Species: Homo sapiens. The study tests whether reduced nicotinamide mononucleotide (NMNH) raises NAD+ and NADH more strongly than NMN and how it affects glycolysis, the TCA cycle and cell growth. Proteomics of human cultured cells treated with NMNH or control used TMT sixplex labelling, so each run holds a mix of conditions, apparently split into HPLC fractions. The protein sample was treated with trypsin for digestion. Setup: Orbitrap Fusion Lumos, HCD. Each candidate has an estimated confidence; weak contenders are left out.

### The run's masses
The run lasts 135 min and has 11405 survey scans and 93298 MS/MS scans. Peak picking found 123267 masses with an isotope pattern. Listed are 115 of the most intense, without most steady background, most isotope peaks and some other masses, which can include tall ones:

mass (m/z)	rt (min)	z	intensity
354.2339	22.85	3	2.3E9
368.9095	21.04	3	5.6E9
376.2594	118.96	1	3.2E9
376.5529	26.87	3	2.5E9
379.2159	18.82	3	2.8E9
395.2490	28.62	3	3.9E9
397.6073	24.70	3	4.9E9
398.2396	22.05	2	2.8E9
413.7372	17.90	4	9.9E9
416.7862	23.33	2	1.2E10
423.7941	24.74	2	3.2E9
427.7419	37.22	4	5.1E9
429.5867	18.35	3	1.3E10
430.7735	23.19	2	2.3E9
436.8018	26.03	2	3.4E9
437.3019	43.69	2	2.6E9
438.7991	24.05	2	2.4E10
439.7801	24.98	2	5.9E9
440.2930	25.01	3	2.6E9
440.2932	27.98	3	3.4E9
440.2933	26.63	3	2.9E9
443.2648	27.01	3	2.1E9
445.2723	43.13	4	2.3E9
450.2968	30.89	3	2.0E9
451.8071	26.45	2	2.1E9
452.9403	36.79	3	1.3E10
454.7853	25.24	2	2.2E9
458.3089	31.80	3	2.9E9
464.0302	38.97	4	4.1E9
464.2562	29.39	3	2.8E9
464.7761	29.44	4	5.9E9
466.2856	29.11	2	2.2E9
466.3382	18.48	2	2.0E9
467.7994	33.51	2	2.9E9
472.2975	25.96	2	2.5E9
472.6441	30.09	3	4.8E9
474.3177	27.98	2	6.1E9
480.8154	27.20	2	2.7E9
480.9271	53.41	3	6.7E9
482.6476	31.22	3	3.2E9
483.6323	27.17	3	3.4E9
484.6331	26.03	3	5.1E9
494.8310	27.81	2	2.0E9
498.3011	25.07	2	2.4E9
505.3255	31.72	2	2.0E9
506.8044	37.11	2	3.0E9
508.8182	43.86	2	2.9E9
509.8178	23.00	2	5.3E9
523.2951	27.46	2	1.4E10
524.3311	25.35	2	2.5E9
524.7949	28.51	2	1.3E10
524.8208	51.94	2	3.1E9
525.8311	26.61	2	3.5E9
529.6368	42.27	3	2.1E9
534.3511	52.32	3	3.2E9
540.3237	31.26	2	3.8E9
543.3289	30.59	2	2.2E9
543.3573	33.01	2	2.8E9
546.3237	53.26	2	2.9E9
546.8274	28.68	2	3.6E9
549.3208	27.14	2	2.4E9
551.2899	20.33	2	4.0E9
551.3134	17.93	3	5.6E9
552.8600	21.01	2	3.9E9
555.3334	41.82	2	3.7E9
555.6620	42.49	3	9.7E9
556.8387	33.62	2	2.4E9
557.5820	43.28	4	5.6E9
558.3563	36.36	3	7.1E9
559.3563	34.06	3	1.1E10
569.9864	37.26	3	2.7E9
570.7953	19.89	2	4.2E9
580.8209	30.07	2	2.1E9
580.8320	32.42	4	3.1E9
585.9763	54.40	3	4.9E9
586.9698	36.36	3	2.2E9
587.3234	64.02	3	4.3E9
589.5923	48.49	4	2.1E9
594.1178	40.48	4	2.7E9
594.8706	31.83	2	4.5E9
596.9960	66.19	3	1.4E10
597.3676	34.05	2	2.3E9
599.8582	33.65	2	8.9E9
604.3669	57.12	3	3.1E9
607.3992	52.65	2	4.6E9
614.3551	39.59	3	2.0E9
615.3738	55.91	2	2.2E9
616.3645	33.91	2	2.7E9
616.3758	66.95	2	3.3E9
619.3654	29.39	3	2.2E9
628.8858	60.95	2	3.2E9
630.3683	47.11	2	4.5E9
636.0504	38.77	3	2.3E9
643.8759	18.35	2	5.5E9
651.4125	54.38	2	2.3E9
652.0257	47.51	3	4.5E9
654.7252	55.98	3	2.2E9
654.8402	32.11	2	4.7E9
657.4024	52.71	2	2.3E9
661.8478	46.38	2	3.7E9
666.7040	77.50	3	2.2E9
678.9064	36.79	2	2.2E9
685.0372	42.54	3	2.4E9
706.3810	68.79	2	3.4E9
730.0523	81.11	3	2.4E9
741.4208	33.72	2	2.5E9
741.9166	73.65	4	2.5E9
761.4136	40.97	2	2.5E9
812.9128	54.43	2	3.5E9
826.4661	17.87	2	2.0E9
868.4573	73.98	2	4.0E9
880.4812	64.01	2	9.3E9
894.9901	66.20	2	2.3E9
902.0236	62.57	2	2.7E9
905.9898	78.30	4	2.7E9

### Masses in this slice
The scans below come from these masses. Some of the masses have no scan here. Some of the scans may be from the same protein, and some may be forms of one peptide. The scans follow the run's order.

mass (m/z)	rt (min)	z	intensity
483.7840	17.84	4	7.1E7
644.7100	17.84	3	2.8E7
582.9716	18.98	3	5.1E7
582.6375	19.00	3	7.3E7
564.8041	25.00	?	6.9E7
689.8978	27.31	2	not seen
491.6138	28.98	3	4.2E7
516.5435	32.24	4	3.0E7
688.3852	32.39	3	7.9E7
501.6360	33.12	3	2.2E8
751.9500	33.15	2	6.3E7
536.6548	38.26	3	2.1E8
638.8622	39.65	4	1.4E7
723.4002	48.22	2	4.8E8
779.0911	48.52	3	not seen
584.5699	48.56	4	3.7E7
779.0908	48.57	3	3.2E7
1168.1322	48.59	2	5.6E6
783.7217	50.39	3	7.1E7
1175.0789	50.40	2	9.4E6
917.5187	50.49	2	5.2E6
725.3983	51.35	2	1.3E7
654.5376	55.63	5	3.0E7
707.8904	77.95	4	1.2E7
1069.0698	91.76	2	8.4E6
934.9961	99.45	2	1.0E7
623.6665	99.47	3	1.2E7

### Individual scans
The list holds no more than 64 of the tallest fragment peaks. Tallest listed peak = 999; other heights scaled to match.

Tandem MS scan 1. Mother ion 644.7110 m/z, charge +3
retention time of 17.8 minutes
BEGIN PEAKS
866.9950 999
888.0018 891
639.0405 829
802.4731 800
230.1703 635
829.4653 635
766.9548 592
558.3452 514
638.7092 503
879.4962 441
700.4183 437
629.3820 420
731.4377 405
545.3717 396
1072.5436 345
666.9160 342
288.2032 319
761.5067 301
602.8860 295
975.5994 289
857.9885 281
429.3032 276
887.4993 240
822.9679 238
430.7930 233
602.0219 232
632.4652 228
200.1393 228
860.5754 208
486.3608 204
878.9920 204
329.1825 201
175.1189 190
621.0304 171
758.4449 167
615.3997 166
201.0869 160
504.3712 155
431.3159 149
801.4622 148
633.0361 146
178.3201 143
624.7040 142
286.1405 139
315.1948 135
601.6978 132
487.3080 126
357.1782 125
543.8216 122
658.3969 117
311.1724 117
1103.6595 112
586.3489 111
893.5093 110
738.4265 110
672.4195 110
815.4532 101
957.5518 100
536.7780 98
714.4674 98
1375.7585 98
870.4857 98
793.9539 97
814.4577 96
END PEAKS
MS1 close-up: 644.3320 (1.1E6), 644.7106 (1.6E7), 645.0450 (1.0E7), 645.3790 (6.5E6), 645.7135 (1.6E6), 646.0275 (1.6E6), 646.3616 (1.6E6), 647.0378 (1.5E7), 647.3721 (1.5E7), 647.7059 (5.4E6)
Suggested sequence: (tmt)-LYIPRSTATAALGAAAR
Confidence in the match: probable, 90%
Protein: Tudor domain-containing protein 5 (TDRD5, Q8NAT2)
Marked peaks:
ion	m/z
y1	175.1189
y7^2+	315.1948
y6	558.3452
y7	629.3820
p-H2O^3+	638.7092
p-NH3^3+	639.0405
y8	700.4183
y9	801.4622
b16^2+	879.4962

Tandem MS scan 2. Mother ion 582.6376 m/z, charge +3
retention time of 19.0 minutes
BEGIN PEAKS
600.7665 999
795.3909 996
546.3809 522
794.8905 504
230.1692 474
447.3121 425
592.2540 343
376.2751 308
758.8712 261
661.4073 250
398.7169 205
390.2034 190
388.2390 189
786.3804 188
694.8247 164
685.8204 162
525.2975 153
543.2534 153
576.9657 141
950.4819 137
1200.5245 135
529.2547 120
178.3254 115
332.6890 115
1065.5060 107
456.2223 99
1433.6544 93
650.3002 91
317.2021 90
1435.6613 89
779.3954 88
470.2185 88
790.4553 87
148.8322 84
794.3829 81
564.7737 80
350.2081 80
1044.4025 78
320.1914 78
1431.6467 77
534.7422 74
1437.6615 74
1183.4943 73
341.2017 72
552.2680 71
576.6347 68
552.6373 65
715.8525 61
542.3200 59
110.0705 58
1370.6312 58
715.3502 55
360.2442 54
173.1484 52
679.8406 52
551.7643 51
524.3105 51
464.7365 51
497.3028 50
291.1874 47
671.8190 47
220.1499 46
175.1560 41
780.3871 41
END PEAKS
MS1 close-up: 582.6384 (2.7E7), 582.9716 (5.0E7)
Suggested sequence: (tmt)-SAHRDC(cam)EDVAK(tmt)
Confidence in the match: secure, 99%
Protein: Armadillo repeat-containing protein 6 (ARMC6, Q6NXE6)
Marked peaks:
ion	m/z
immonium H	110.0705
tag ion	230.1692
b1	317.2021
b4-NH3^2+	332.6890
b4^2+	341.2017
a2	360.2442
y1	376.2751
b2	388.2390
b5-NH3^2+	390.2034
b5^2+	398.7169
y2	447.3121
b6-NH3^2+	470.2185
a3	497.3028
b3	525.2975
b7-NH3^2+	534.7422
b7^2+	543.2534
y3	546.3809
p-H2O^3+	576.6347
p-NH3^3+	576.9657
b8-NH3^2+	592.2540
b8^2+	600.7665
b9^2+	650.3002
y4	661.4073
y9^2+	679.8406
b10^2+	685.8204
y10^2+	715.3502
y10^2+ isotope	715.8525
b5-NH3	779.3954
y5	790.4553
y6	950.4819
y7	1065.5060
b8-NH3	1183.4943
b8	1200.5245
b10	1370.6312

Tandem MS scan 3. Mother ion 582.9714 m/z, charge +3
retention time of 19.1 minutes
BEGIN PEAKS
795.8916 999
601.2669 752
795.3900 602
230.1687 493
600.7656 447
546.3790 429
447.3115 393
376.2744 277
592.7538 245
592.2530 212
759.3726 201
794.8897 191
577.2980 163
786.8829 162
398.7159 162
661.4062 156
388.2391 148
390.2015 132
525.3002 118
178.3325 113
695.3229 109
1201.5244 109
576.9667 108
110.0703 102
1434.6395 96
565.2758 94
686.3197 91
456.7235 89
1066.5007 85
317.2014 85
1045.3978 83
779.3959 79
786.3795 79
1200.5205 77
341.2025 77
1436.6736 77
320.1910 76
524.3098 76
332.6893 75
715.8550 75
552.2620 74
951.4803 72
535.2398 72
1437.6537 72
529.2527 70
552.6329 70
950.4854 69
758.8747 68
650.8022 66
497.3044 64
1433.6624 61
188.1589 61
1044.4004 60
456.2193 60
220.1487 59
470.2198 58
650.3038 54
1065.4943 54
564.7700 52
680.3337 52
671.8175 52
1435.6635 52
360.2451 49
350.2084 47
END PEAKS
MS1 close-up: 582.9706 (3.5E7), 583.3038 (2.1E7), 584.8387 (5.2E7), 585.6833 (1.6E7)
Suggested sequence: (tmt)-SAHRDC(cam)EDVAK(tmt) as its M+1 isotope
Confidence in the match: secure, 99%
Protein: Armadillo repeat-containing protein 6 (ARMC6, Q6NXE6)
Marked peaks:
ion	m/z
immonium H	110.0703
tag ion	230.1687
b1	317.2014
b4-NH3^2+	332.6893
b4^2+	341.2025
a2	360.2451
y1	376.2744
b2	388.2391
b5-NH3^2+	390.2015
b5^2+	398.7159
y2	447.3115
b6-NH3^2+	470.2198
a3	497.3044
b3	525.3002
y3	546.3790
p-NH3^3+	576.9667
p-NH3^3+ isotope	577.2980
b8-NH3^2+	592.2530
b8-NH3^2+ isotope	592.7538
b8^2+	600.7656
b8^2+ isotope	601.2669
b9^2+	650.3038
b9^2+ isotope	650.8022
y4	661.4062
b5-NH3	779.3959
y6	950.4854
y6 isotope	951.4803
b8	1200.5205
b8 isotope	1201.5244

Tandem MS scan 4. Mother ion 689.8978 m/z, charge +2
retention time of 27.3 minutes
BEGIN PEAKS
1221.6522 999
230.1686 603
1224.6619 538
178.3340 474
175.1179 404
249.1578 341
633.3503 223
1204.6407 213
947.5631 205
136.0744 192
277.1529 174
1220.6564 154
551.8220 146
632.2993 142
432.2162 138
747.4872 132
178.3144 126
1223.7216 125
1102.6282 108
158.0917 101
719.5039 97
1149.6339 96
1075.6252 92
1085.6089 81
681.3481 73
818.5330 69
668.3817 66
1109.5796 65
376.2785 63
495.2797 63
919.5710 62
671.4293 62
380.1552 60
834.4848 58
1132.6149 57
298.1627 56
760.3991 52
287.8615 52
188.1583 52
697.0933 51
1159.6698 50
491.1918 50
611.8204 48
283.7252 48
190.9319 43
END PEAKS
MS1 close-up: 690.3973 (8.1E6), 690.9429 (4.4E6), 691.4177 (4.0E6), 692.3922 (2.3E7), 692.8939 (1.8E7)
Suggested sequence: LYLK(tmt)AEQER
Confidence in the match: secure, 99%
Protein: Pre-mRNA-processing-splicing factor 8 (PRPF8, Q6P2Q9)
Marked peaks:
ion	m/z
immonium Y	136.0744
y1-NH3	158.0917
y1	175.1179
tag ion	230.1686
a2	249.1578
b2	277.1529
y3	432.2162
y6^2+	495.2797
y7^2+	551.8220
y5	632.2993
y8^2+	633.3503
b4	747.4872
b5	818.5330
a6	919.5710
b6	947.5631
b7	1075.6252
y7-NH3	1085.6089
y7	1102.6282

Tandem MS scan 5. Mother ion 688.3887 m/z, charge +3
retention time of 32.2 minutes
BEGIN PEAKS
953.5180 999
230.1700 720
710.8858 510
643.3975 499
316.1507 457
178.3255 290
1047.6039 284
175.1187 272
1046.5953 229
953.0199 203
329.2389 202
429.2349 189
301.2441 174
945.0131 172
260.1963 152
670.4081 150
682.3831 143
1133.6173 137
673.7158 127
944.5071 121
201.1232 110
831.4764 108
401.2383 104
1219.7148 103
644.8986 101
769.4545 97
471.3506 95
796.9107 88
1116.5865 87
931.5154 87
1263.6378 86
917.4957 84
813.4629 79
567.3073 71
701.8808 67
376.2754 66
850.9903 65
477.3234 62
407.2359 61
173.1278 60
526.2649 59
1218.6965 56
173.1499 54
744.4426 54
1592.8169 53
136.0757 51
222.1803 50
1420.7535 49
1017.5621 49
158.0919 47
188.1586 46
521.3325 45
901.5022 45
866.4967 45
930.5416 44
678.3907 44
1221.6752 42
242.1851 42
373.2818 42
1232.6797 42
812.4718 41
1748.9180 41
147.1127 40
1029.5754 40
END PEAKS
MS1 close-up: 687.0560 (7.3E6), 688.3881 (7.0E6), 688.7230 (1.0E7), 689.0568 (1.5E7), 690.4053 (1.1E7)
Suggested sequence: (tmt)-KIGDTSVSYK(tmt)YTSR
Confidence in the match: favoured, 70%
Close rivals: K(tmt)IGDTSVSYK(tmt)YTSR (outside chance, 25%)
Protein: Lamin-B1 (LMNB1, P20700)
Marked peaks (top candidate):
ion	m/z
immonium Y	136.0757
y1-NH3	158.0919
y1	175.1187
tag ion	230.1700
b6-H2O^2+	407.2359
b2	471.3506
y4	526.2649
y7^2+	567.3073
b4	643.3975
p-H2O^3+	682.3831
y10-H2O^2+	701.8808
y10^2+	710.8858
b5	744.4426
b10^2+	769.4545
y12^2+	796.9107
b6-H2O	813.4629
b6	831.4764
b11^2+	850.9903
y5-NH3	866.4967
b12^2+	901.5022
b7	930.5416
b13^2+	945.0131
b8	1017.5621
y6-NH3	1029.5754
y6	1046.5953
y6 isotope	1047.6039
y7-NH3	1116.5865
y7	1133.6173
y8	1232.6797
y10	1420.7535
y12	1592.8169

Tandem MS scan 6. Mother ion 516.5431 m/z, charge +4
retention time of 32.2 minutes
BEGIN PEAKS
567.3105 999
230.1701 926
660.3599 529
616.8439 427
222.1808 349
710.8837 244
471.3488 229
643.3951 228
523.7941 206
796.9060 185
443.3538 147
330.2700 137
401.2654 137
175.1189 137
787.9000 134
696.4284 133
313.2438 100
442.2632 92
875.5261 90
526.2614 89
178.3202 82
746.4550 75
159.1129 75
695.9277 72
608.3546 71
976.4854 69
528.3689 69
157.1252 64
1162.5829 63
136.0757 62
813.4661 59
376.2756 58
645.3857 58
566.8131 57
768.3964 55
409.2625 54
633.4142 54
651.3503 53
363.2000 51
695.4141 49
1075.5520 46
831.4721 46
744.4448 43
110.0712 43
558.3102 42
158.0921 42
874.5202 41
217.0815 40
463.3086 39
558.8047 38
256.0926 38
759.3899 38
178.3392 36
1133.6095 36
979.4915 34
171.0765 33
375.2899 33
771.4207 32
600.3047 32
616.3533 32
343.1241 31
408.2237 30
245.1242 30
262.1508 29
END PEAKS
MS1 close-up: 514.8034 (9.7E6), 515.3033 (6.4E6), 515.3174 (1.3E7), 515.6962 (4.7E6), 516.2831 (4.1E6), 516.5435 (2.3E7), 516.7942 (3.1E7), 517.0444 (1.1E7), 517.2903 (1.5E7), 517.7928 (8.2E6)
Suggested sequence: K(tmt)IGDTSVSYK(tmt)YTSR
Confidence in the match: secure, 99%
Protein: Lamin-B1 (LMNB1, P20700)
Marked peaks:
ion	m/z
immonium Y	136.0757
y1-NH3	158.0921
y1	175.1189
DT internal	217.0815
tag ion	230.1701
y2-NH3	245.1242
y2	262.1508
a1	330.2700
y3	363.2000
y5^2+	442.2632
a2	443.3538
b2	471.3488
y6^2+	523.7941
y4	526.2614
b3	528.3689
y7-H2O^2+	558.3102
y7^2+	567.3105
SYK(tmt) internal	608.3546
y8^2+	616.8439
b4	643.3951
y9-H2O^2+	651.3503
y9^2+	660.3599
y10^2+	710.8837
b5	744.4448
y11-H2O^2+	759.3899
y11^2+	768.3964
SYK(tmt)Y internal	771.4207
y12-H2O^2+	787.9000
y12^2+	796.9060
b6-H2O	813.4661
b6	831.4721
y7	1133.6095

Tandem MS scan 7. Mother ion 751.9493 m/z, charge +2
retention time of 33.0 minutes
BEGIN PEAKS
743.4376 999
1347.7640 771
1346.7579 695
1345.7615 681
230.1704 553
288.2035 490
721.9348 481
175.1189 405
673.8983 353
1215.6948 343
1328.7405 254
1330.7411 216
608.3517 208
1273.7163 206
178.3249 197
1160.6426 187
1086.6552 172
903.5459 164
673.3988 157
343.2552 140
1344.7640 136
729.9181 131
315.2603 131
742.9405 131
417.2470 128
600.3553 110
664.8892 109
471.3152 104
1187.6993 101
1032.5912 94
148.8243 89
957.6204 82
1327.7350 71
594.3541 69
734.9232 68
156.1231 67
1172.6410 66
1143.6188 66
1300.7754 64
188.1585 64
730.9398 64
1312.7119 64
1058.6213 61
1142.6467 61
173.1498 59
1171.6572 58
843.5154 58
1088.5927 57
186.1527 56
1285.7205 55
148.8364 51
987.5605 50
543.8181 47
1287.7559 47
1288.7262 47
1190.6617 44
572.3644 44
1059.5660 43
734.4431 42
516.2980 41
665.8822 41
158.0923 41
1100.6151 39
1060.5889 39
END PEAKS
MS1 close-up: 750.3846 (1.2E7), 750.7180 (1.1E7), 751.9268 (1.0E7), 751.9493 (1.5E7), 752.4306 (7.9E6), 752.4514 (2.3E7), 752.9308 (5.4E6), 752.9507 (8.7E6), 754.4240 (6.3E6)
Suggested sequence: (tmt)-LQEK(tmt)EELR
Confidence in the match: secure, 99%
Protein: Lamin-B1 (LMNB1, P20700) (or a close relative)
Marked peaks:
ion	m/z
y1-NH3	158.0923
y1	175.1189
tag ion	230.1704
y2	288.2035
a1	315.2603
b1	343.2552
y3	417.2470
b2	471.3152
a3	572.3644
b3	600.3553
b6^2+	608.3517
b7^2+	664.8892
p-H2O^2+	742.9405
p-NH3^2+	743.4376
y5	903.5459
b4	957.6204
y6	1032.5912
b5	1086.6552
y7-H2O	1142.6467
y7-NH3	1143.6188
y7	1160.6426
a6	1187.6993
b6	1215.6948
Probable second peptide in the scan: (tmt)-GQTLTLTQQQR (2+), giving b3 516.2980, b6 843.5154, y8 987.5605, b10 1328.7405

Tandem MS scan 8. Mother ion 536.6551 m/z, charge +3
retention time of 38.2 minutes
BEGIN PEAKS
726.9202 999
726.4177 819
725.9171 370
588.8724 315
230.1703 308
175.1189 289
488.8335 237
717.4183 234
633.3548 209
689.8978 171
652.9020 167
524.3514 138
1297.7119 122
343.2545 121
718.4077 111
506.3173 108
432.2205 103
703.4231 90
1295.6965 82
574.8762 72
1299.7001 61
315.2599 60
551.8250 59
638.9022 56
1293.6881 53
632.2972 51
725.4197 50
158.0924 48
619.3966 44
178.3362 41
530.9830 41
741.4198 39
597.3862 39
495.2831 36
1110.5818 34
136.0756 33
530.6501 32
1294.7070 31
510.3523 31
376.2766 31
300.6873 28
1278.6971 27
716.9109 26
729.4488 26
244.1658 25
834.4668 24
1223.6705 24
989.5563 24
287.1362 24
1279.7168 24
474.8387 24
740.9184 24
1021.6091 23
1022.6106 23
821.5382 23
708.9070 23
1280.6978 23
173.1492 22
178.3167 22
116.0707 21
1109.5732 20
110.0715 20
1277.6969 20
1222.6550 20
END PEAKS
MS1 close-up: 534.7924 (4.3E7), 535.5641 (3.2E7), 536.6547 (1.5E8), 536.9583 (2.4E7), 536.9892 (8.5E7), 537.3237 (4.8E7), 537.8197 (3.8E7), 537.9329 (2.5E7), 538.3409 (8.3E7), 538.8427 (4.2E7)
Relative to scan 4, the neutral mass is about 229.16 Da heavier. The peaks in common include that scan's y1, y3, y5, y6^2+, y7^2+ and y8^2+. Moved by the same mass: scan 4's b2 to 506.3173.
Suggested sequence: (tmt)-LYLK(tmt)AEQER
Confidence in the match: secure, 99%
Protein: Pre-mRNA-processing-splicing factor 8 (PRPF8, Q6P2Q9)
Marked peaks:
ion	m/z
immonium Y	136.0756
y1-NH3	158.0924
y1	175.1189
tag ion	230.1703
y2-NH3	287.1362
a1	315.2599
b1	343.2545
y3	432.2205
b4^2+	488.8335
y6^2+	495.2831
b2	506.3173
b5^2+	524.3514
p-H2O^3+	530.6501
p-NH3^3+	530.9830
y7^2+	551.8250
b6^2+	588.8724
b3	619.3966
y5	632.2972
y8^2+	633.3548
b7^2+	652.9020
b8-NH3^2+	708.9070
b8^2+	717.4183
y6	989.5563

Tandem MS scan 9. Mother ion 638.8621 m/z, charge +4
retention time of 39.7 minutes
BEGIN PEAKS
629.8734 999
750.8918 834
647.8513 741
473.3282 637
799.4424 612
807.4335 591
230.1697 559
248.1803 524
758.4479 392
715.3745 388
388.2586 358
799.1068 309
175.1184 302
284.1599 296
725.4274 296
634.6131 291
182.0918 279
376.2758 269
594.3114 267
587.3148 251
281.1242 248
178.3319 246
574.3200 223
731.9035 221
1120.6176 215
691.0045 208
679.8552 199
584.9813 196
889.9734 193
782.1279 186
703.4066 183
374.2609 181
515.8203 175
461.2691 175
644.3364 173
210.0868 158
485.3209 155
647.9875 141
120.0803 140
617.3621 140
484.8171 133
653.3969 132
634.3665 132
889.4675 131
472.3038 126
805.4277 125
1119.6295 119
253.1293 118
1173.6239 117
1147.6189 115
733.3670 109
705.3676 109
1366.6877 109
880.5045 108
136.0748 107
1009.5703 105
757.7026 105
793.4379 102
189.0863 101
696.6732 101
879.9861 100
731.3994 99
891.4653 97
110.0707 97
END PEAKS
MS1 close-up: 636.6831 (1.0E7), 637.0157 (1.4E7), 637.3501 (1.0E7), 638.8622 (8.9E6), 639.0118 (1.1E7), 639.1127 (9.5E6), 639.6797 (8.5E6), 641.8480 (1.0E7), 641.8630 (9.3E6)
Suggested sequence: (tmt)-K(tmt)TSPASLDFPESQK(tmt)SSR
Confidence in the match: secure, 99%
Protein: Chromosome alignment-maintaining phosphoprotein 1 (CHAMP1, Q96JM3)
Marked peaks:
ion	m/z
immonium F	120.0803
y1	175.1184
tag ion	230.1697
b3^2+	388.2586
y6^2+	461.2691
b5^2+	472.3038
b6^2+	515.8203
y8^2+	574.3200
b8^2+	629.8734
p-H2O^4+	634.3665
p-NH3^4+	634.6131
y9^2+	647.8513
b9^2+	703.4066
y10^2+	705.3676
b16^3+	793.4379
y12^2+	805.4277
y14^2+	889.4675
y14^2+ isotope	889.9734
y8	1147.6189

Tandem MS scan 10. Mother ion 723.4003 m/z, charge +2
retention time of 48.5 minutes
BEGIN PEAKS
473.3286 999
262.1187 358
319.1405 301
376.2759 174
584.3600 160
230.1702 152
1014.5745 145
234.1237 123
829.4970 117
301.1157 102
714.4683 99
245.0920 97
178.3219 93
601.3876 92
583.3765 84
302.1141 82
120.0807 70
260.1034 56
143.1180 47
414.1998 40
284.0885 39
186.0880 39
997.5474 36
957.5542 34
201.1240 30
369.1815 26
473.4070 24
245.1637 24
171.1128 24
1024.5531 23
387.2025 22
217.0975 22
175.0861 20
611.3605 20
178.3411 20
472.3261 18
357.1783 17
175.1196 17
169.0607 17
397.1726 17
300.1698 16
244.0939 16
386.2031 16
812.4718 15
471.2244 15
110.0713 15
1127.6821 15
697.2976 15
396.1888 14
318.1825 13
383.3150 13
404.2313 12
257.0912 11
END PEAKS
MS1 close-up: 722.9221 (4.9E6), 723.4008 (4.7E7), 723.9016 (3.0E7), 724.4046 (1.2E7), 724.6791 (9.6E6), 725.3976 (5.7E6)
Suggested sequence: unassigned

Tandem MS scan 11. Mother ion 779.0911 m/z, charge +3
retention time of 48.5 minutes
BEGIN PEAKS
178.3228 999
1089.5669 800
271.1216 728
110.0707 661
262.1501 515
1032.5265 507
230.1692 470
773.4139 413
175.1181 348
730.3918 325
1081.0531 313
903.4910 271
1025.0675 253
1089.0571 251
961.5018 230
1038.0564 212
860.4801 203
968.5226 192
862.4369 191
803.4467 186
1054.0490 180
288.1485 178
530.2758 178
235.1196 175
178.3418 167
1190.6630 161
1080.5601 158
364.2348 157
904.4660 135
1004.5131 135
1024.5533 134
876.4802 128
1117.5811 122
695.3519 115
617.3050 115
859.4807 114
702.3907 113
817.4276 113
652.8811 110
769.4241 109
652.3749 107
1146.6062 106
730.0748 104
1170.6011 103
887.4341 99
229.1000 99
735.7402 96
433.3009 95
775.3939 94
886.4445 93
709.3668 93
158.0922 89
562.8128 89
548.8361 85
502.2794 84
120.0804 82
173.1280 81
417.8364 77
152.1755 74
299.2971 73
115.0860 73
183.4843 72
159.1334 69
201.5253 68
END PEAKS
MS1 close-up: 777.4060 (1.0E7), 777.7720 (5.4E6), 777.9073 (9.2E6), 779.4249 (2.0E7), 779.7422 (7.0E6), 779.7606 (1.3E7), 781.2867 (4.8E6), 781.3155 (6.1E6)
Suggested sequence: MRIESLSSQLSNLQK(tmt)ESR
Confidence in the match: secure, 99%
Protein: Lamin-B1 (LMNB1, P20700)
Marked peaks:
ion	m/z
y1-NH3	158.0922
y1	175.1181
tag ion	230.1692
y2	262.1501
b2-NH3	271.1216
b2	288.1485
a4	502.2794
b4	530.2758
b5	617.3050
y9^2+	652.3749
y9^2+ isotope	652.8811
a6	702.3907
b6	730.3918
p-NH3^3+	773.4139
y12^2+	803.4467
b7	817.4276
y5-NH3	859.4807
b8-H2O	886.4445
b8-NH3	887.4341
y14^2+	903.4910
b8	904.4660
a9	1004.5131
y16^2+	1024.5533
b9	1032.5265
y8	1190.6630

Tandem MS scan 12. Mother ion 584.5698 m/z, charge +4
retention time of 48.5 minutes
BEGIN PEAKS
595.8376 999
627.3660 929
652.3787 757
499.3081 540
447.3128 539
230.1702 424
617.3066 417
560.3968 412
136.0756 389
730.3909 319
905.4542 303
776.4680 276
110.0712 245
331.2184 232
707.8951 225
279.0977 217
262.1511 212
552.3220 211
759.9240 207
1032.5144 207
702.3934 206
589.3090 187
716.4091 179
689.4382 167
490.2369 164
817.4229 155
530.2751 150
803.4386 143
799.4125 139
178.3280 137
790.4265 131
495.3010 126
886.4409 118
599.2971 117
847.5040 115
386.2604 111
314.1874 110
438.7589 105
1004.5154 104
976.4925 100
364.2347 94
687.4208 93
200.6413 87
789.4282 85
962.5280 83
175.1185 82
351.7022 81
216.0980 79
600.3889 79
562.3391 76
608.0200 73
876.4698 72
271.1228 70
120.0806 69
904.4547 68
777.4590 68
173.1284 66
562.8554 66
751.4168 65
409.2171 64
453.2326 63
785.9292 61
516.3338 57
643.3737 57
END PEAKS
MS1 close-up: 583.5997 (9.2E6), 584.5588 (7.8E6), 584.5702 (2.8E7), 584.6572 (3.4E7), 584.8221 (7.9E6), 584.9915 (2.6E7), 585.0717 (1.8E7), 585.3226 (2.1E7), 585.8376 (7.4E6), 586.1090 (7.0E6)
The same neutral mass as scan 11, in a different charge state and at about the same time. The peaks in common include scan 11's b6, b7, b8, b9, y1, y2, y9^2+ and y12^2+.
Suggested sequence: MRIESLSSQLSNLQK(tmt)ESR
Confidence in the match: secure, 99%
Protein: Lamin-B1 (LMNB1, P20700)
Marked peaks:
ion	m/z
y1	175.1185
SQ internal	216.0980
tag ion	230.1702
y2	262.1511
b2-NH3	271.1228
b7^2+	409.2171
y5^2+	438.7589
y6^2+	495.3010
b4	530.2751
y7^2+	552.3220
a5	589.3090
y8^2+	595.8376
b5-H2O	599.2971
b5	617.3066
y9-H2O^2+	643.3737
y9^2+	652.3787
a6	702.3934
y10-NH3^2+	707.8951
y10^2+	716.4091
b6	730.3909
y11-NH3^2+	751.4168
y11^2+	759.9240
a7	789.4282
b7-H2O	799.4125
y12^2+	803.4386
b7	817.4229
b8-H2O	886.4409
b8	904.4547
a9	1004.5154
b9	1032.5144

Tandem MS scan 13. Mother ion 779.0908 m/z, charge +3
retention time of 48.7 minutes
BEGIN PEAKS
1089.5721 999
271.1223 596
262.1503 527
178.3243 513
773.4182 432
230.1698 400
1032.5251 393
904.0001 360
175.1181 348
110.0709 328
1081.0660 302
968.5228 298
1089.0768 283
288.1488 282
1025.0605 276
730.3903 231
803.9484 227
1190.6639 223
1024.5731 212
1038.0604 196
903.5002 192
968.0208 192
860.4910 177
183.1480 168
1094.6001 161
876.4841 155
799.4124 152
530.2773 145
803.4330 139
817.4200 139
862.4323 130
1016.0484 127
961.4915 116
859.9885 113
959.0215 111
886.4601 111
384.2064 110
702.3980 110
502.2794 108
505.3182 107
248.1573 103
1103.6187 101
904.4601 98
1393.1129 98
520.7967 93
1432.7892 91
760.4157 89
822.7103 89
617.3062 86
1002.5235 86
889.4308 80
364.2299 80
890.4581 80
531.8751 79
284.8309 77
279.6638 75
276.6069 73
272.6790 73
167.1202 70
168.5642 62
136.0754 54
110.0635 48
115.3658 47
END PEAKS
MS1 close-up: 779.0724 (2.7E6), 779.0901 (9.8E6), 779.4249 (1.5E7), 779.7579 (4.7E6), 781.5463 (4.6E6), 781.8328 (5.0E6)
The same neutral mass as scan 12, at another charge and at about the same time. Shared peaks include scan 12's b5, b6, b7, b8, b9, y1, y2 and y12^2+.
Suggested sequence: MRIESLSSQLSNLQK(tmt)ESR
Confidence in the match: secure, 99%
Protein: Lamin-B1 (LMNB1, P20700)
Marked peaks:
ion	m/z
y1	175.1181
tag ion	230.1698
y2	262.1503
b2-NH3	271.1223
b2	288.1488
b3-NH3	384.2064
a4	502.2794
b4	530.2773
b5	617.3062
a6	702.3980
b6	730.3903
p-NH3^3+	773.4182
b7-H2O	799.4124
y12^2+	803.4330
b7	817.4200
y13^2+	859.9885
y13^2+ isotope	860.4910
b8-H2O	886.4601
y14^2+	903.5002
y14^2+ isotope	904.0001
b8	904.4601
y15-H2O^2+	959.0215
y15^2+	968.0208
y15^2+ isotope	968.5228
y16-NH3^2+	1016.0484
y16^2+	1024.5731
b9	1032.5251
b17^2+	1081.0660
y7	1103.6187
y8	1190.6639

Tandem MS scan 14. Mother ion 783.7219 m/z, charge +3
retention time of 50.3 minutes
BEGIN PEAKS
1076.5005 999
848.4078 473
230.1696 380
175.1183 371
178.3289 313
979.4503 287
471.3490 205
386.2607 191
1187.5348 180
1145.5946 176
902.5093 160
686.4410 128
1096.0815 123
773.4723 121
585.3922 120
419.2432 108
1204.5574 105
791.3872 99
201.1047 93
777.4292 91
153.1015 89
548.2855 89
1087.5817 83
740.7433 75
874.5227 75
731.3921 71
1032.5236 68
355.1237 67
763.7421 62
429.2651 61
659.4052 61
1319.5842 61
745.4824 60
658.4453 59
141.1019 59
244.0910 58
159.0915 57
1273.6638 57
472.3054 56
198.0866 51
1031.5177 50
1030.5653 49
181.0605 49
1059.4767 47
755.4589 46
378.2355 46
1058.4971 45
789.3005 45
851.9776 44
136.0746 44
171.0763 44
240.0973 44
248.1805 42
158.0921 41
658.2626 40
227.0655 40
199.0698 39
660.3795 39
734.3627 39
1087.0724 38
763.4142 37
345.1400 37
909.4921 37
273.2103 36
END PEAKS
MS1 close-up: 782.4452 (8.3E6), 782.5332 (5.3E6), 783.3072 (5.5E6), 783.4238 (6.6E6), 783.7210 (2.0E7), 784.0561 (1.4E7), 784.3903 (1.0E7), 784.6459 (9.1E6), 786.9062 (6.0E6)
Suggested sequence: LK(tmt)NTSEQDQPMGGWEMIR
Confidence in the match: secure, 99%
Protein: Lamin-B1 (LMNB1, P20700)
Marked peaks:
ion	m/z
y1-NH3	158.0921
immonium W	159.0915
y1	175.1183
tag ion	230.1696
QD internal	244.0910
SEQ internal	345.1400
b5-H2O^2+	378.2355
y3	419.2432
b2	471.3490
K(tmt)N internal	472.3054
y4	548.2855
b3	585.3922
PMGGWE internal	658.2626
a4	658.4453
b4	686.4410
y5	734.3627
b5-H2O	755.4589
b5	773.4723
y6	791.3872
y7	848.4078
a6	874.5227
b6	902.5093
y8	979.4503
b7	1030.5653
y9-H2O	1058.4971
y9-NH3	1059.4767
y9	1076.5005
b8	1145.5946
y10-NH3	1187.5348
y10	1204.5574
b9	1273.6638
y11	1319.5842

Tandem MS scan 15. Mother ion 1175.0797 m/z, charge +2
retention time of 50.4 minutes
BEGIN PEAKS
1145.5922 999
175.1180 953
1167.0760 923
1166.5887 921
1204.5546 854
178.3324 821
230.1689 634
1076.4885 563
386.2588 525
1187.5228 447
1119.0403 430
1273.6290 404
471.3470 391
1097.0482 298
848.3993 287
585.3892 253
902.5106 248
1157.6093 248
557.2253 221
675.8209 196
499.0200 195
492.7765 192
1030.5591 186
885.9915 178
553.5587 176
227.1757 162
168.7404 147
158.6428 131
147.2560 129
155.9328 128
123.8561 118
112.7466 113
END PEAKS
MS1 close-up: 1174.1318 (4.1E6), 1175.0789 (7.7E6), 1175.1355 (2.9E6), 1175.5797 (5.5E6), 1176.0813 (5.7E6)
The same neutral mass as scan 14, in a different charge state and at about the same time. Recurring here: scan 14's b3, b6, b7, b8, y1, y7, y9 and y10.
Suggested sequence: LK(tmt)NTSEQDQPMGGWEMIR
Confidence in the match: probable, 90%
Protein: Lamin-B1 (LMNB1, P20700)
Marked peaks:
ion	m/z
y1	175.1180
tag ion	230.1689
b2	471.3470
b3	585.3892
y7	848.3993
b6	902.5106
b7	1030.5591
y9	1076.4885
b8	1145.5922
y10-NH3	1187.5228
y10	1204.5546

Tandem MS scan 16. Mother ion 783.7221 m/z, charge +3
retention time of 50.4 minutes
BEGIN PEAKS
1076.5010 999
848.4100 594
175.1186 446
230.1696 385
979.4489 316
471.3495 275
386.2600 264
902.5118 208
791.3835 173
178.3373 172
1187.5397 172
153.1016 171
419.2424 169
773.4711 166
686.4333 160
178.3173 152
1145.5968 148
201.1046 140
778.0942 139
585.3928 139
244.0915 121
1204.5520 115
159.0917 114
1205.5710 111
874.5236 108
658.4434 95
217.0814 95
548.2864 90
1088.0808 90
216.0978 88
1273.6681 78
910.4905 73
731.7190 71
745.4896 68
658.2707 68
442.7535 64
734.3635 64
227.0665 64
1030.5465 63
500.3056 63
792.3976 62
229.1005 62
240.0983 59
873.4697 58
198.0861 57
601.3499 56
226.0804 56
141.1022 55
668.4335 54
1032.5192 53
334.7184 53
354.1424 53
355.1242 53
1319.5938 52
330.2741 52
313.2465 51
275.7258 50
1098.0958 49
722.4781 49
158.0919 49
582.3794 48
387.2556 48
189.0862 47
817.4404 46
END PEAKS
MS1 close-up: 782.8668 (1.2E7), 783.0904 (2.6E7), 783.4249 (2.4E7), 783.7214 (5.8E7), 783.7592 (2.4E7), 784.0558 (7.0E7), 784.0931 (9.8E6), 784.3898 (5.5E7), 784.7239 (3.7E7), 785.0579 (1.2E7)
Same neutral mass as scan 15, at another charge and at about the same time. The peaks in common include that scan's b2, b3, b6, b8, y1, y7, y9 and y10.
Suggested sequence: LK(tmt)NTSEQDQPMGGWEMIR
Confidence in the match: secure, 99%
Protein: Lamin-B1 (LMNB1, P20700)
Marked peaks:
ion	m/z
y1-NH3	158.0919
immonium W	159.0917
y1	175.1186
TS internal	189.0862
NT-H2O internal	198.0861
PM-CO internal	201.1046
NT internal	216.0978
SE internal	217.0814
PM internal	229.1005
tag ion	230.1696
QD internal	244.0915
b4-H2O^2+	334.7184
y3	419.2424
b6-H2O^2+	442.7535
b2	471.3495
y4	548.2864
b3	585.3928
a4	658.4434
b4-H2O	668.4335
b4	686.4333
y5	734.3635
b5	773.4711
y6	791.3835
y7	848.4100
a6	874.5236
b6	902.5118
y8	979.4489
y9	1076.5010
b8	1145.5968
y10-NH3	1187.5397
y10	1204.5520
b9	1273.6681
y11	1319.5938

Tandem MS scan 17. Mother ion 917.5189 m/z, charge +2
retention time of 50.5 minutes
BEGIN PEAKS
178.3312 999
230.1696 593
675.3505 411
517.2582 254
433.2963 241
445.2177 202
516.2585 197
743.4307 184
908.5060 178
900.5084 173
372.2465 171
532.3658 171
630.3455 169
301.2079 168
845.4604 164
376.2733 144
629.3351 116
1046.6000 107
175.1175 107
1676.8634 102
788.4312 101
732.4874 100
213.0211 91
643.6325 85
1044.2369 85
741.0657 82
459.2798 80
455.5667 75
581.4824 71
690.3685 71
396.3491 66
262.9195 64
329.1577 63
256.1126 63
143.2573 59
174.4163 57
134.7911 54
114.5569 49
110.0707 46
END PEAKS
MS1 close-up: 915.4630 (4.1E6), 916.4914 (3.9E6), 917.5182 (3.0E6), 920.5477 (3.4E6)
Suggested sequence: (tmt)-AASTDLGAGETVVGK(tmt)
Confidence in the match: secure, 99%
Protein: R3H domain-containing protein 1 (R3HDM1, Q15032)
Marked peaks:
ion	m/z
tag ion	230.1696
b1	301.2079
b2	372.2465
y1	376.2733
y2	433.2963
b3	459.2798
y3	532.3658
b5	675.3505
y5	732.4874
b6	788.4312
b7	845.4604
p-H2O^2+	908.5060
y9	1046.6000

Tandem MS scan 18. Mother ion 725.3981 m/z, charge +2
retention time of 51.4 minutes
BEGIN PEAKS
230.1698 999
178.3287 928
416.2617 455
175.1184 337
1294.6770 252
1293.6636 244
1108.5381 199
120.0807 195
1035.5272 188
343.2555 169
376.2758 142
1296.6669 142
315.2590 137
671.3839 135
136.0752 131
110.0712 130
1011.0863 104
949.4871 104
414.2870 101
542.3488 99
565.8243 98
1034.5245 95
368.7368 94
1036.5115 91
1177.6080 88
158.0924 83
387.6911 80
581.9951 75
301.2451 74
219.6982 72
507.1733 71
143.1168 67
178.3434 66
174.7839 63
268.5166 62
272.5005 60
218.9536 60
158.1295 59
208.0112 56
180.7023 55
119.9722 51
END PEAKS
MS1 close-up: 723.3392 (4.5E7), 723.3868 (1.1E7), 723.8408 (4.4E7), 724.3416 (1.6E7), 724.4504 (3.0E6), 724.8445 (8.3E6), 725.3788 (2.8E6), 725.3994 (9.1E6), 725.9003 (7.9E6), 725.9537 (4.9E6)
Suggested sequence: (tmt)-IAQETFDAAVR
Confidence in the match: secure, 99%
Protein: Armadillo repeat-containing protein 6 (ARMC6, Q6NXE6)
Marked peaks:
ion	m/z
immonium F	120.0807
y1-NH3	158.0924
y1	175.1184
tag ion	230.1698
a1	315.2590
b1	343.2555
b2	414.2870
y4	416.2617
b3	542.3488
b4	671.3839
b7	1034.5245
y9	1036.5115

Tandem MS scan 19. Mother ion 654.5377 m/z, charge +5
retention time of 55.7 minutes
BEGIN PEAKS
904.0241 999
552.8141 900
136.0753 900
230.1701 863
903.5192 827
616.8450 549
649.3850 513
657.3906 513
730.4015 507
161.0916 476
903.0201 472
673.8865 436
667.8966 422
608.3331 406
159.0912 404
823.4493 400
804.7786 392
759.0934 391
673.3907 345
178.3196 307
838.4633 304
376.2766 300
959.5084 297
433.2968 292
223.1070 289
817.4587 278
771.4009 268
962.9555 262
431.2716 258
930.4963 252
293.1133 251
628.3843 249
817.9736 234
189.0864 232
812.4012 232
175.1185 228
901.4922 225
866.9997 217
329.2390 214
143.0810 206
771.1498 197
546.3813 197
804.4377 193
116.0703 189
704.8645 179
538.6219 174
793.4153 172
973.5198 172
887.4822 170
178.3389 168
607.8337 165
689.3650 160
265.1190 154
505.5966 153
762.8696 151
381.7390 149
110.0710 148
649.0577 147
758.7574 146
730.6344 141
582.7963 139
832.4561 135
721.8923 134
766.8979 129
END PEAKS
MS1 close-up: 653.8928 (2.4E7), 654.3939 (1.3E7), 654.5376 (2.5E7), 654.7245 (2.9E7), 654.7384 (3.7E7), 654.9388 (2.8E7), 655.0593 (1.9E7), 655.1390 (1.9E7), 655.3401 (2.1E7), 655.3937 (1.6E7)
Suggested sequence: TSYEEFTHK(tmt)DGVWNLQNEVTK(tmt)ER
Confidence in the match: secure, 99%
Protein: Pre-mRNA-processing-splicing factor 8 (PRPF8, Q6P2Q9)
Marked peaks:
ion	m/z
immonium H	110.0710
immonium Y	136.0753
immonium W	159.0912
a2	161.0916
y1	175.1185
b2	189.0864
tag ion	230.1701
y4^2+	381.7390
y5^2+	431.2716
y7^2+	552.8141
y8-H2O^2+	607.8337
y8-NH3^2+	608.3331
y8^2+	616.8450
y9^2+	673.3907
y9^2+ isotope	673.8865
y10-NH3^2+	721.8923
y10^2+	730.4015
y15^3+	758.7574
y15^3+ isotope	759.0934
b11^2+	762.8696
y16^3+	804.4377
y16^3+ isotope	804.7786
b12^2+	812.4012
y11^2+	823.4493
y13^2+	901.4922

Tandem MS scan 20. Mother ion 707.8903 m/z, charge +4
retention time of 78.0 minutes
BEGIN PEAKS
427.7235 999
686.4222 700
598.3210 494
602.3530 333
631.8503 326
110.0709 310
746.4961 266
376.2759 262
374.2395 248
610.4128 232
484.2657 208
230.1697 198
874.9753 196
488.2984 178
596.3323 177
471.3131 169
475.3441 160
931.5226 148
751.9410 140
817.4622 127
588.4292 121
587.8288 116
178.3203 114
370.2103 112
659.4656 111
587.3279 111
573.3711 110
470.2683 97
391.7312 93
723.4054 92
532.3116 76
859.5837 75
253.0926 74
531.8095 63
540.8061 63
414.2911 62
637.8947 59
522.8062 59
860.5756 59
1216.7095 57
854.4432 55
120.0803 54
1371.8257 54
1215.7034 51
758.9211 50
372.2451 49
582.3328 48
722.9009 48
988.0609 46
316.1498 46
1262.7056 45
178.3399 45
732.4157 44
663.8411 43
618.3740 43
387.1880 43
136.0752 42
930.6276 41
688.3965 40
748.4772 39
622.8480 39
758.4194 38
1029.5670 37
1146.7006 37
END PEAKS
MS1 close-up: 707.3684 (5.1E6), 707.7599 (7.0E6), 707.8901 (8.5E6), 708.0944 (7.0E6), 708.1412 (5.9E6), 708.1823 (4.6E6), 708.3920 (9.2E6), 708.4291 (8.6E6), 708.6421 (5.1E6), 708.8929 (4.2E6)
Suggested sequence: (tmt)-AAVMHDILDMMPEGIK(tmt)QNK(tmt)
Confidence in the match: secure, 99%
Protein: Pre-mRNA-processing-splicing factor 8 (PRPF8, Q6P2Q9)
Marked peaks:
ion	m/z
immonium H	110.0709
tag ion	230.1697
HD internal	253.0926
b5^2+	370.2103
b2	372.2451
y1	376.2759
b6^2+	427.7235
b3	471.3131
b7^2+	484.2657
b8^2+	540.8061
y6^2+	573.3711
b9^2+	598.3210
b4	602.3530
y3	618.3740
y7^2+	637.8947
b10^2+	663.8411
y8^2+	686.4222
y9^2+	751.9410
y10^2+	817.4622
b6	854.4432
y11^2+	874.9753
y12^2+	931.5226
y13^2+	988.0609
y8	1371.8257
Probable second peptide in the scan: (tmt)-IAPVHIDSEAISALVK(tmt) (3+), giving b2 414.2911, y2 475.3441, y3 588.4292, b4 610.4128, y4 659.4656, y5 746.4961, y6 859.5837, y9 1146.7006

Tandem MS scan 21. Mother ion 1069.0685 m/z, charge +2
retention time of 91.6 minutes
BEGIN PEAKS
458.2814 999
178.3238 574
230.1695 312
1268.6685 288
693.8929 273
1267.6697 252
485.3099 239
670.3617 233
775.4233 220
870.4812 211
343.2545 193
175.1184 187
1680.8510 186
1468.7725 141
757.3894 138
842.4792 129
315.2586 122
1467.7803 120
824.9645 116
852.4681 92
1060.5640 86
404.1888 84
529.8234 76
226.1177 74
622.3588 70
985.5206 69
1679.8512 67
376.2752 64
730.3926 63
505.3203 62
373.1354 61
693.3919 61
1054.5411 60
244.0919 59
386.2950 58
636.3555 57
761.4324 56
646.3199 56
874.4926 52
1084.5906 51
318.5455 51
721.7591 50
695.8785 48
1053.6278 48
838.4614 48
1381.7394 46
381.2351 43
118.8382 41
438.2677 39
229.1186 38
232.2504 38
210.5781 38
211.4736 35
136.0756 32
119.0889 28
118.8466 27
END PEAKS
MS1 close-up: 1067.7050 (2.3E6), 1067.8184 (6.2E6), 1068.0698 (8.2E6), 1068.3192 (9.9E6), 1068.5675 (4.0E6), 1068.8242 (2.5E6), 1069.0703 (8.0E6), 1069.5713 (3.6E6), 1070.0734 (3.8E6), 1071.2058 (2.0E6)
Suggested sequence: (tmt)-LDPDSIPSPIQVIENDR
Confidence in the match: secure, 99%
Protein: Protein transport protein Sec24D (SEC24D, O94855)
Marked peaks:
ion	m/z
y1	175.1184
tag ion	230.1695
EN internal	244.0919
a1	315.2586
b1	343.2545
y3	404.1888
PIQV internal	438.2677
b2	458.2814
PSPIQV internal	622.3588
y5	646.3199
b4	670.3617
b5	757.3894
a6	842.4792
b6-H2O	852.4681
b6	870.4812
b8	1054.5411
p-NH3^2+	1060.5640
y11	1267.6697
y11 isotope	1268.6685
y13	1467.7803
y13 isotope	1468.7725
y15	1679.8512

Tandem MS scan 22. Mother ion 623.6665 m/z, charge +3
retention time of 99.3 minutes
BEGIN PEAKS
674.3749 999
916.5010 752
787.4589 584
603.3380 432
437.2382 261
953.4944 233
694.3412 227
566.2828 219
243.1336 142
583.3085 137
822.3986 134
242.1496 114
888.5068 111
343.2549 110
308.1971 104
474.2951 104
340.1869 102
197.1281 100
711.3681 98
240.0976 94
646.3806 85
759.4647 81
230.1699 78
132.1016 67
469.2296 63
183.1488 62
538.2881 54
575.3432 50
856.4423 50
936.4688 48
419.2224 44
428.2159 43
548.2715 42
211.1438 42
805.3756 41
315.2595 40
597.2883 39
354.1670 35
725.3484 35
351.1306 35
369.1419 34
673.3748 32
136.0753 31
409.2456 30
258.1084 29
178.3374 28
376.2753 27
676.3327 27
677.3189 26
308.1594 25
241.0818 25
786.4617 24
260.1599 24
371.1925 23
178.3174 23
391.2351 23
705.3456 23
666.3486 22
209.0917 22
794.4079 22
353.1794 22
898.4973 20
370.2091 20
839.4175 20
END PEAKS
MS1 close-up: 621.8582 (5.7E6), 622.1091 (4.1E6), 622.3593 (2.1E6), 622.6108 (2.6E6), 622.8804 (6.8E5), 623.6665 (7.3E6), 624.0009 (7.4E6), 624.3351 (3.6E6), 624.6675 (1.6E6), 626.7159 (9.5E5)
Suggested sequence: (tmt)-LMEALEPPLEEQQI
Confidence in the match: secure, 99%
Protein: Chromosome alignment-maintaining phosphoprotein 1 (CHAMP1, Q96JM3)
Marked peaks:
ion	m/z
y1	132.1016
PL-CO internal	183.1488
PL internal	211.1438
tag ion	230.1699
EQ-H2O internal	240.0976
y2-H2O	242.1496
y2-NH3	243.1336
EQ internal	258.1084
y2	260.1599
PPL internal	308.1971
a1	315.2595
LEP internal	340.1869
b1	343.2549
y3-H2O	370.2091
y3-NH3	371.1925
LEPP internal	437.2382
PLEE internal	469.2296
b2	474.2951
PPLEE internal	566.2828
a3	575.3432
PLEEQ internal	597.2883
b3	603.3380
a4	646.3806
b4	674.3749
PPLEEQ internal	694.3412
PLEEQQ internal	725.3484
a5	759.4647
b5	787.4589
y7-NH3	839.4175
y7	856.4423
a6	888.5068
b6-H2O	898.4973
b6	916.5010
y8-NH3	936.4688
y8	953.4944

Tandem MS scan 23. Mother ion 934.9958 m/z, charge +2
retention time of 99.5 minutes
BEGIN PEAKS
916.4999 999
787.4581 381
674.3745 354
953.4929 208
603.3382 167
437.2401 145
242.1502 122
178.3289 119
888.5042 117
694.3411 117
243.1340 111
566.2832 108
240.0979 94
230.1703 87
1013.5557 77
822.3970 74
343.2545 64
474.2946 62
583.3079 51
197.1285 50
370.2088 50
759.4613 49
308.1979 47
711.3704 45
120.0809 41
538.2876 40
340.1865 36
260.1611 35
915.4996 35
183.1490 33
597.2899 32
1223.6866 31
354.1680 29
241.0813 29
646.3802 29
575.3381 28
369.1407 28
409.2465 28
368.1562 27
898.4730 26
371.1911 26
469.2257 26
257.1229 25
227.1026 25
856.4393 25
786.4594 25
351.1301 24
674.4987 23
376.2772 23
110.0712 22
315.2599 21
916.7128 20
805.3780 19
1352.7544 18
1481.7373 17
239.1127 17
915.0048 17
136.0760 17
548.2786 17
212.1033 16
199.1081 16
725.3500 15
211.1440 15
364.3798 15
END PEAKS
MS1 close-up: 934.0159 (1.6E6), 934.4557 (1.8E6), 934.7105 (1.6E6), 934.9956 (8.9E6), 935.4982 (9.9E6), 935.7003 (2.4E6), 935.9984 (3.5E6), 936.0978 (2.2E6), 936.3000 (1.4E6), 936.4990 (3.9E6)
Same neutral mass as scan 22, at another charge and at about the same time. Recurring here: that scan's b2, b3, b4, b5, b6, y2, y7 and y8.
Suggested sequence: (tmt)-LMEALEPPLEEQQI
Confidence in the match: secure, 99%
Protein: Chromosome alignment-maintaining phosphoprotein 1 (CHAMP1, Q96JM3)
Marked peaks:
ion	m/z
PL-CO internal	183.1490
EP-CO internal	199.1081
PL internal	211.1440
EP internal	227.1026
tag ion	230.1703
y2-H2O	242.1502
y2-NH3	243.1340
QQ internal	257.1229
y2	260.1611
PPL internal	308.1979
a1	315.2599
LEP internal	340.1865
b1	343.2545
y3-H2O	370.2088
y3-NH3	371.1911
LEPP internal	437.2401
PLEE internal	469.2257
b2	474.2946
PPLEE internal	566.2832
a3	575.3381
PLEEQ internal	597.2899
b3	603.3382
a4	646.3802
b4	674.3745
PPLEEQ internal	694.3411
PLEEQQ internal	725.3500
a5	759.4613
b5	787.4581
y7	856.4393
a6	888.5042
b6	916.4999
y8	953.4929
b7	1013.5557
b9	1223.6866

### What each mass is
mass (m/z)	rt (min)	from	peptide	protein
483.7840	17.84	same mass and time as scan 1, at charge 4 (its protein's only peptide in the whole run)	(tmt)-LYIPRSTATAALGAAAR	TDRD5 (rests on one peptide)
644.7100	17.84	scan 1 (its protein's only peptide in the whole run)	(tmt)-LYIPRSTATAALGAAAR	TDRD5 (rests on one peptide)
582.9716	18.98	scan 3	(tmt)-SAHRDC(cam)EDVAK(tmt) as its M+1 isotope	ARMC6
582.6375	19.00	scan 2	(tmt)-SAHRDC(cam)EDVAK(tmt)	ARMC6
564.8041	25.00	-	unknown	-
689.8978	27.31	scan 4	LYLK(tmt)AEQER	PRPF8
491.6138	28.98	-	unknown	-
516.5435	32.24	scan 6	K(tmt)IGDTSVSYK(tmt)YTSR	LMNB1
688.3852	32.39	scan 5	(tmt)-KIGDTSVSYK(tmt)YTSR (site uncertain)	LMNB1
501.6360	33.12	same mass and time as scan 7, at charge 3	(tmt)-LQEK(tmt)EELR	LMNB1 (or a close relative)
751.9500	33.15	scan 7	(tmt)-LQEK(tmt)EELR	LMNB1 (or a close relative)
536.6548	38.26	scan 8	(tmt)-LYLK(tmt)AEQER	PRPF8
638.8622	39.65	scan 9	(tmt)-K(tmt)TSPASLDFPESQK(tmt)SSR	CHAMP1
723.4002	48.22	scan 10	unknown	-
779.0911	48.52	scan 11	MRIESLSSQLSNLQK(tmt)ESR	LMNB1
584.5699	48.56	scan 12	MRIESLSSQLSNLQK(tmt)ESR	LMNB1
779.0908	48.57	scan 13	MRIESLSSQLSNLQK(tmt)ESR	LMNB1
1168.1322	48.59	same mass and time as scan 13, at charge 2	MRIESLSSQLSNLQK(tmt)ESR	LMNB1
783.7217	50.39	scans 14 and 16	LK(tmt)NTSEQDQPMGGWEMIR	LMNB1
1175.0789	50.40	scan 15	LK(tmt)NTSEQDQPMGGWEMIR	LMNB1
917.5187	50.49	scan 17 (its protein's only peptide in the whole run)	(tmt)-AASTDLGAGETVVGK(tmt)	R3HDM1 (rests on one peptide)
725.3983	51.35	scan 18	(tmt)-IAQETFDAAVR	ARMC6
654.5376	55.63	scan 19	TSYEEFTHK(tmt)DGVWNLQNEVTK(tmt)ER	PRPF8
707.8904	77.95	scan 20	(tmt)-AAVMHDILDMMPEGIK(tmt)QNK(tmt)	PRPF8
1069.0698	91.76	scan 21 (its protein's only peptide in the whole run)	(tmt)-LDPDSIPSPIQVIENDR	SEC24D (rests on one peptide)
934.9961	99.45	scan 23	(tmt)-LMEALEPPLEEQQI	CHAMP1
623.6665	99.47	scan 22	(tmt)-LMEALEPPLEEQQI	CHAMP1

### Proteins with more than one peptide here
- Scans 2, 3 and 18: 2 peptides of Armadillo repeat-containing protein 6 (ARMC6, Q6NXE6). These scans cover residues 31-41 and 466-476 of its 501 residues.
- Scans 4, 8, 19 and 20: 3 peptides of Pre-mRNA-processing-splicing factor 8 (PRPF8, Q6P2Q9). These scans cover residues 687-705, 782-790 and 1202-1224 of its 2335 residues.
- Scans 5, 6, 7, 11, 12, 13, 14, 15 and 16: 4 peptides of Lamin-B1 (LMNB1, P20700). These scans cover residues 30-37, 298-315 and 456-487 of its 586 residues. 1 of the peptides could also come from a close relative.
- Scans 9, 22 and 23: 2 peptides of Chromosome alignment-maintaining phosphoprotein 1 (CHAMP1, Q96JM3). These scans cover residues 457-473 and 799-812 of its 812 residues.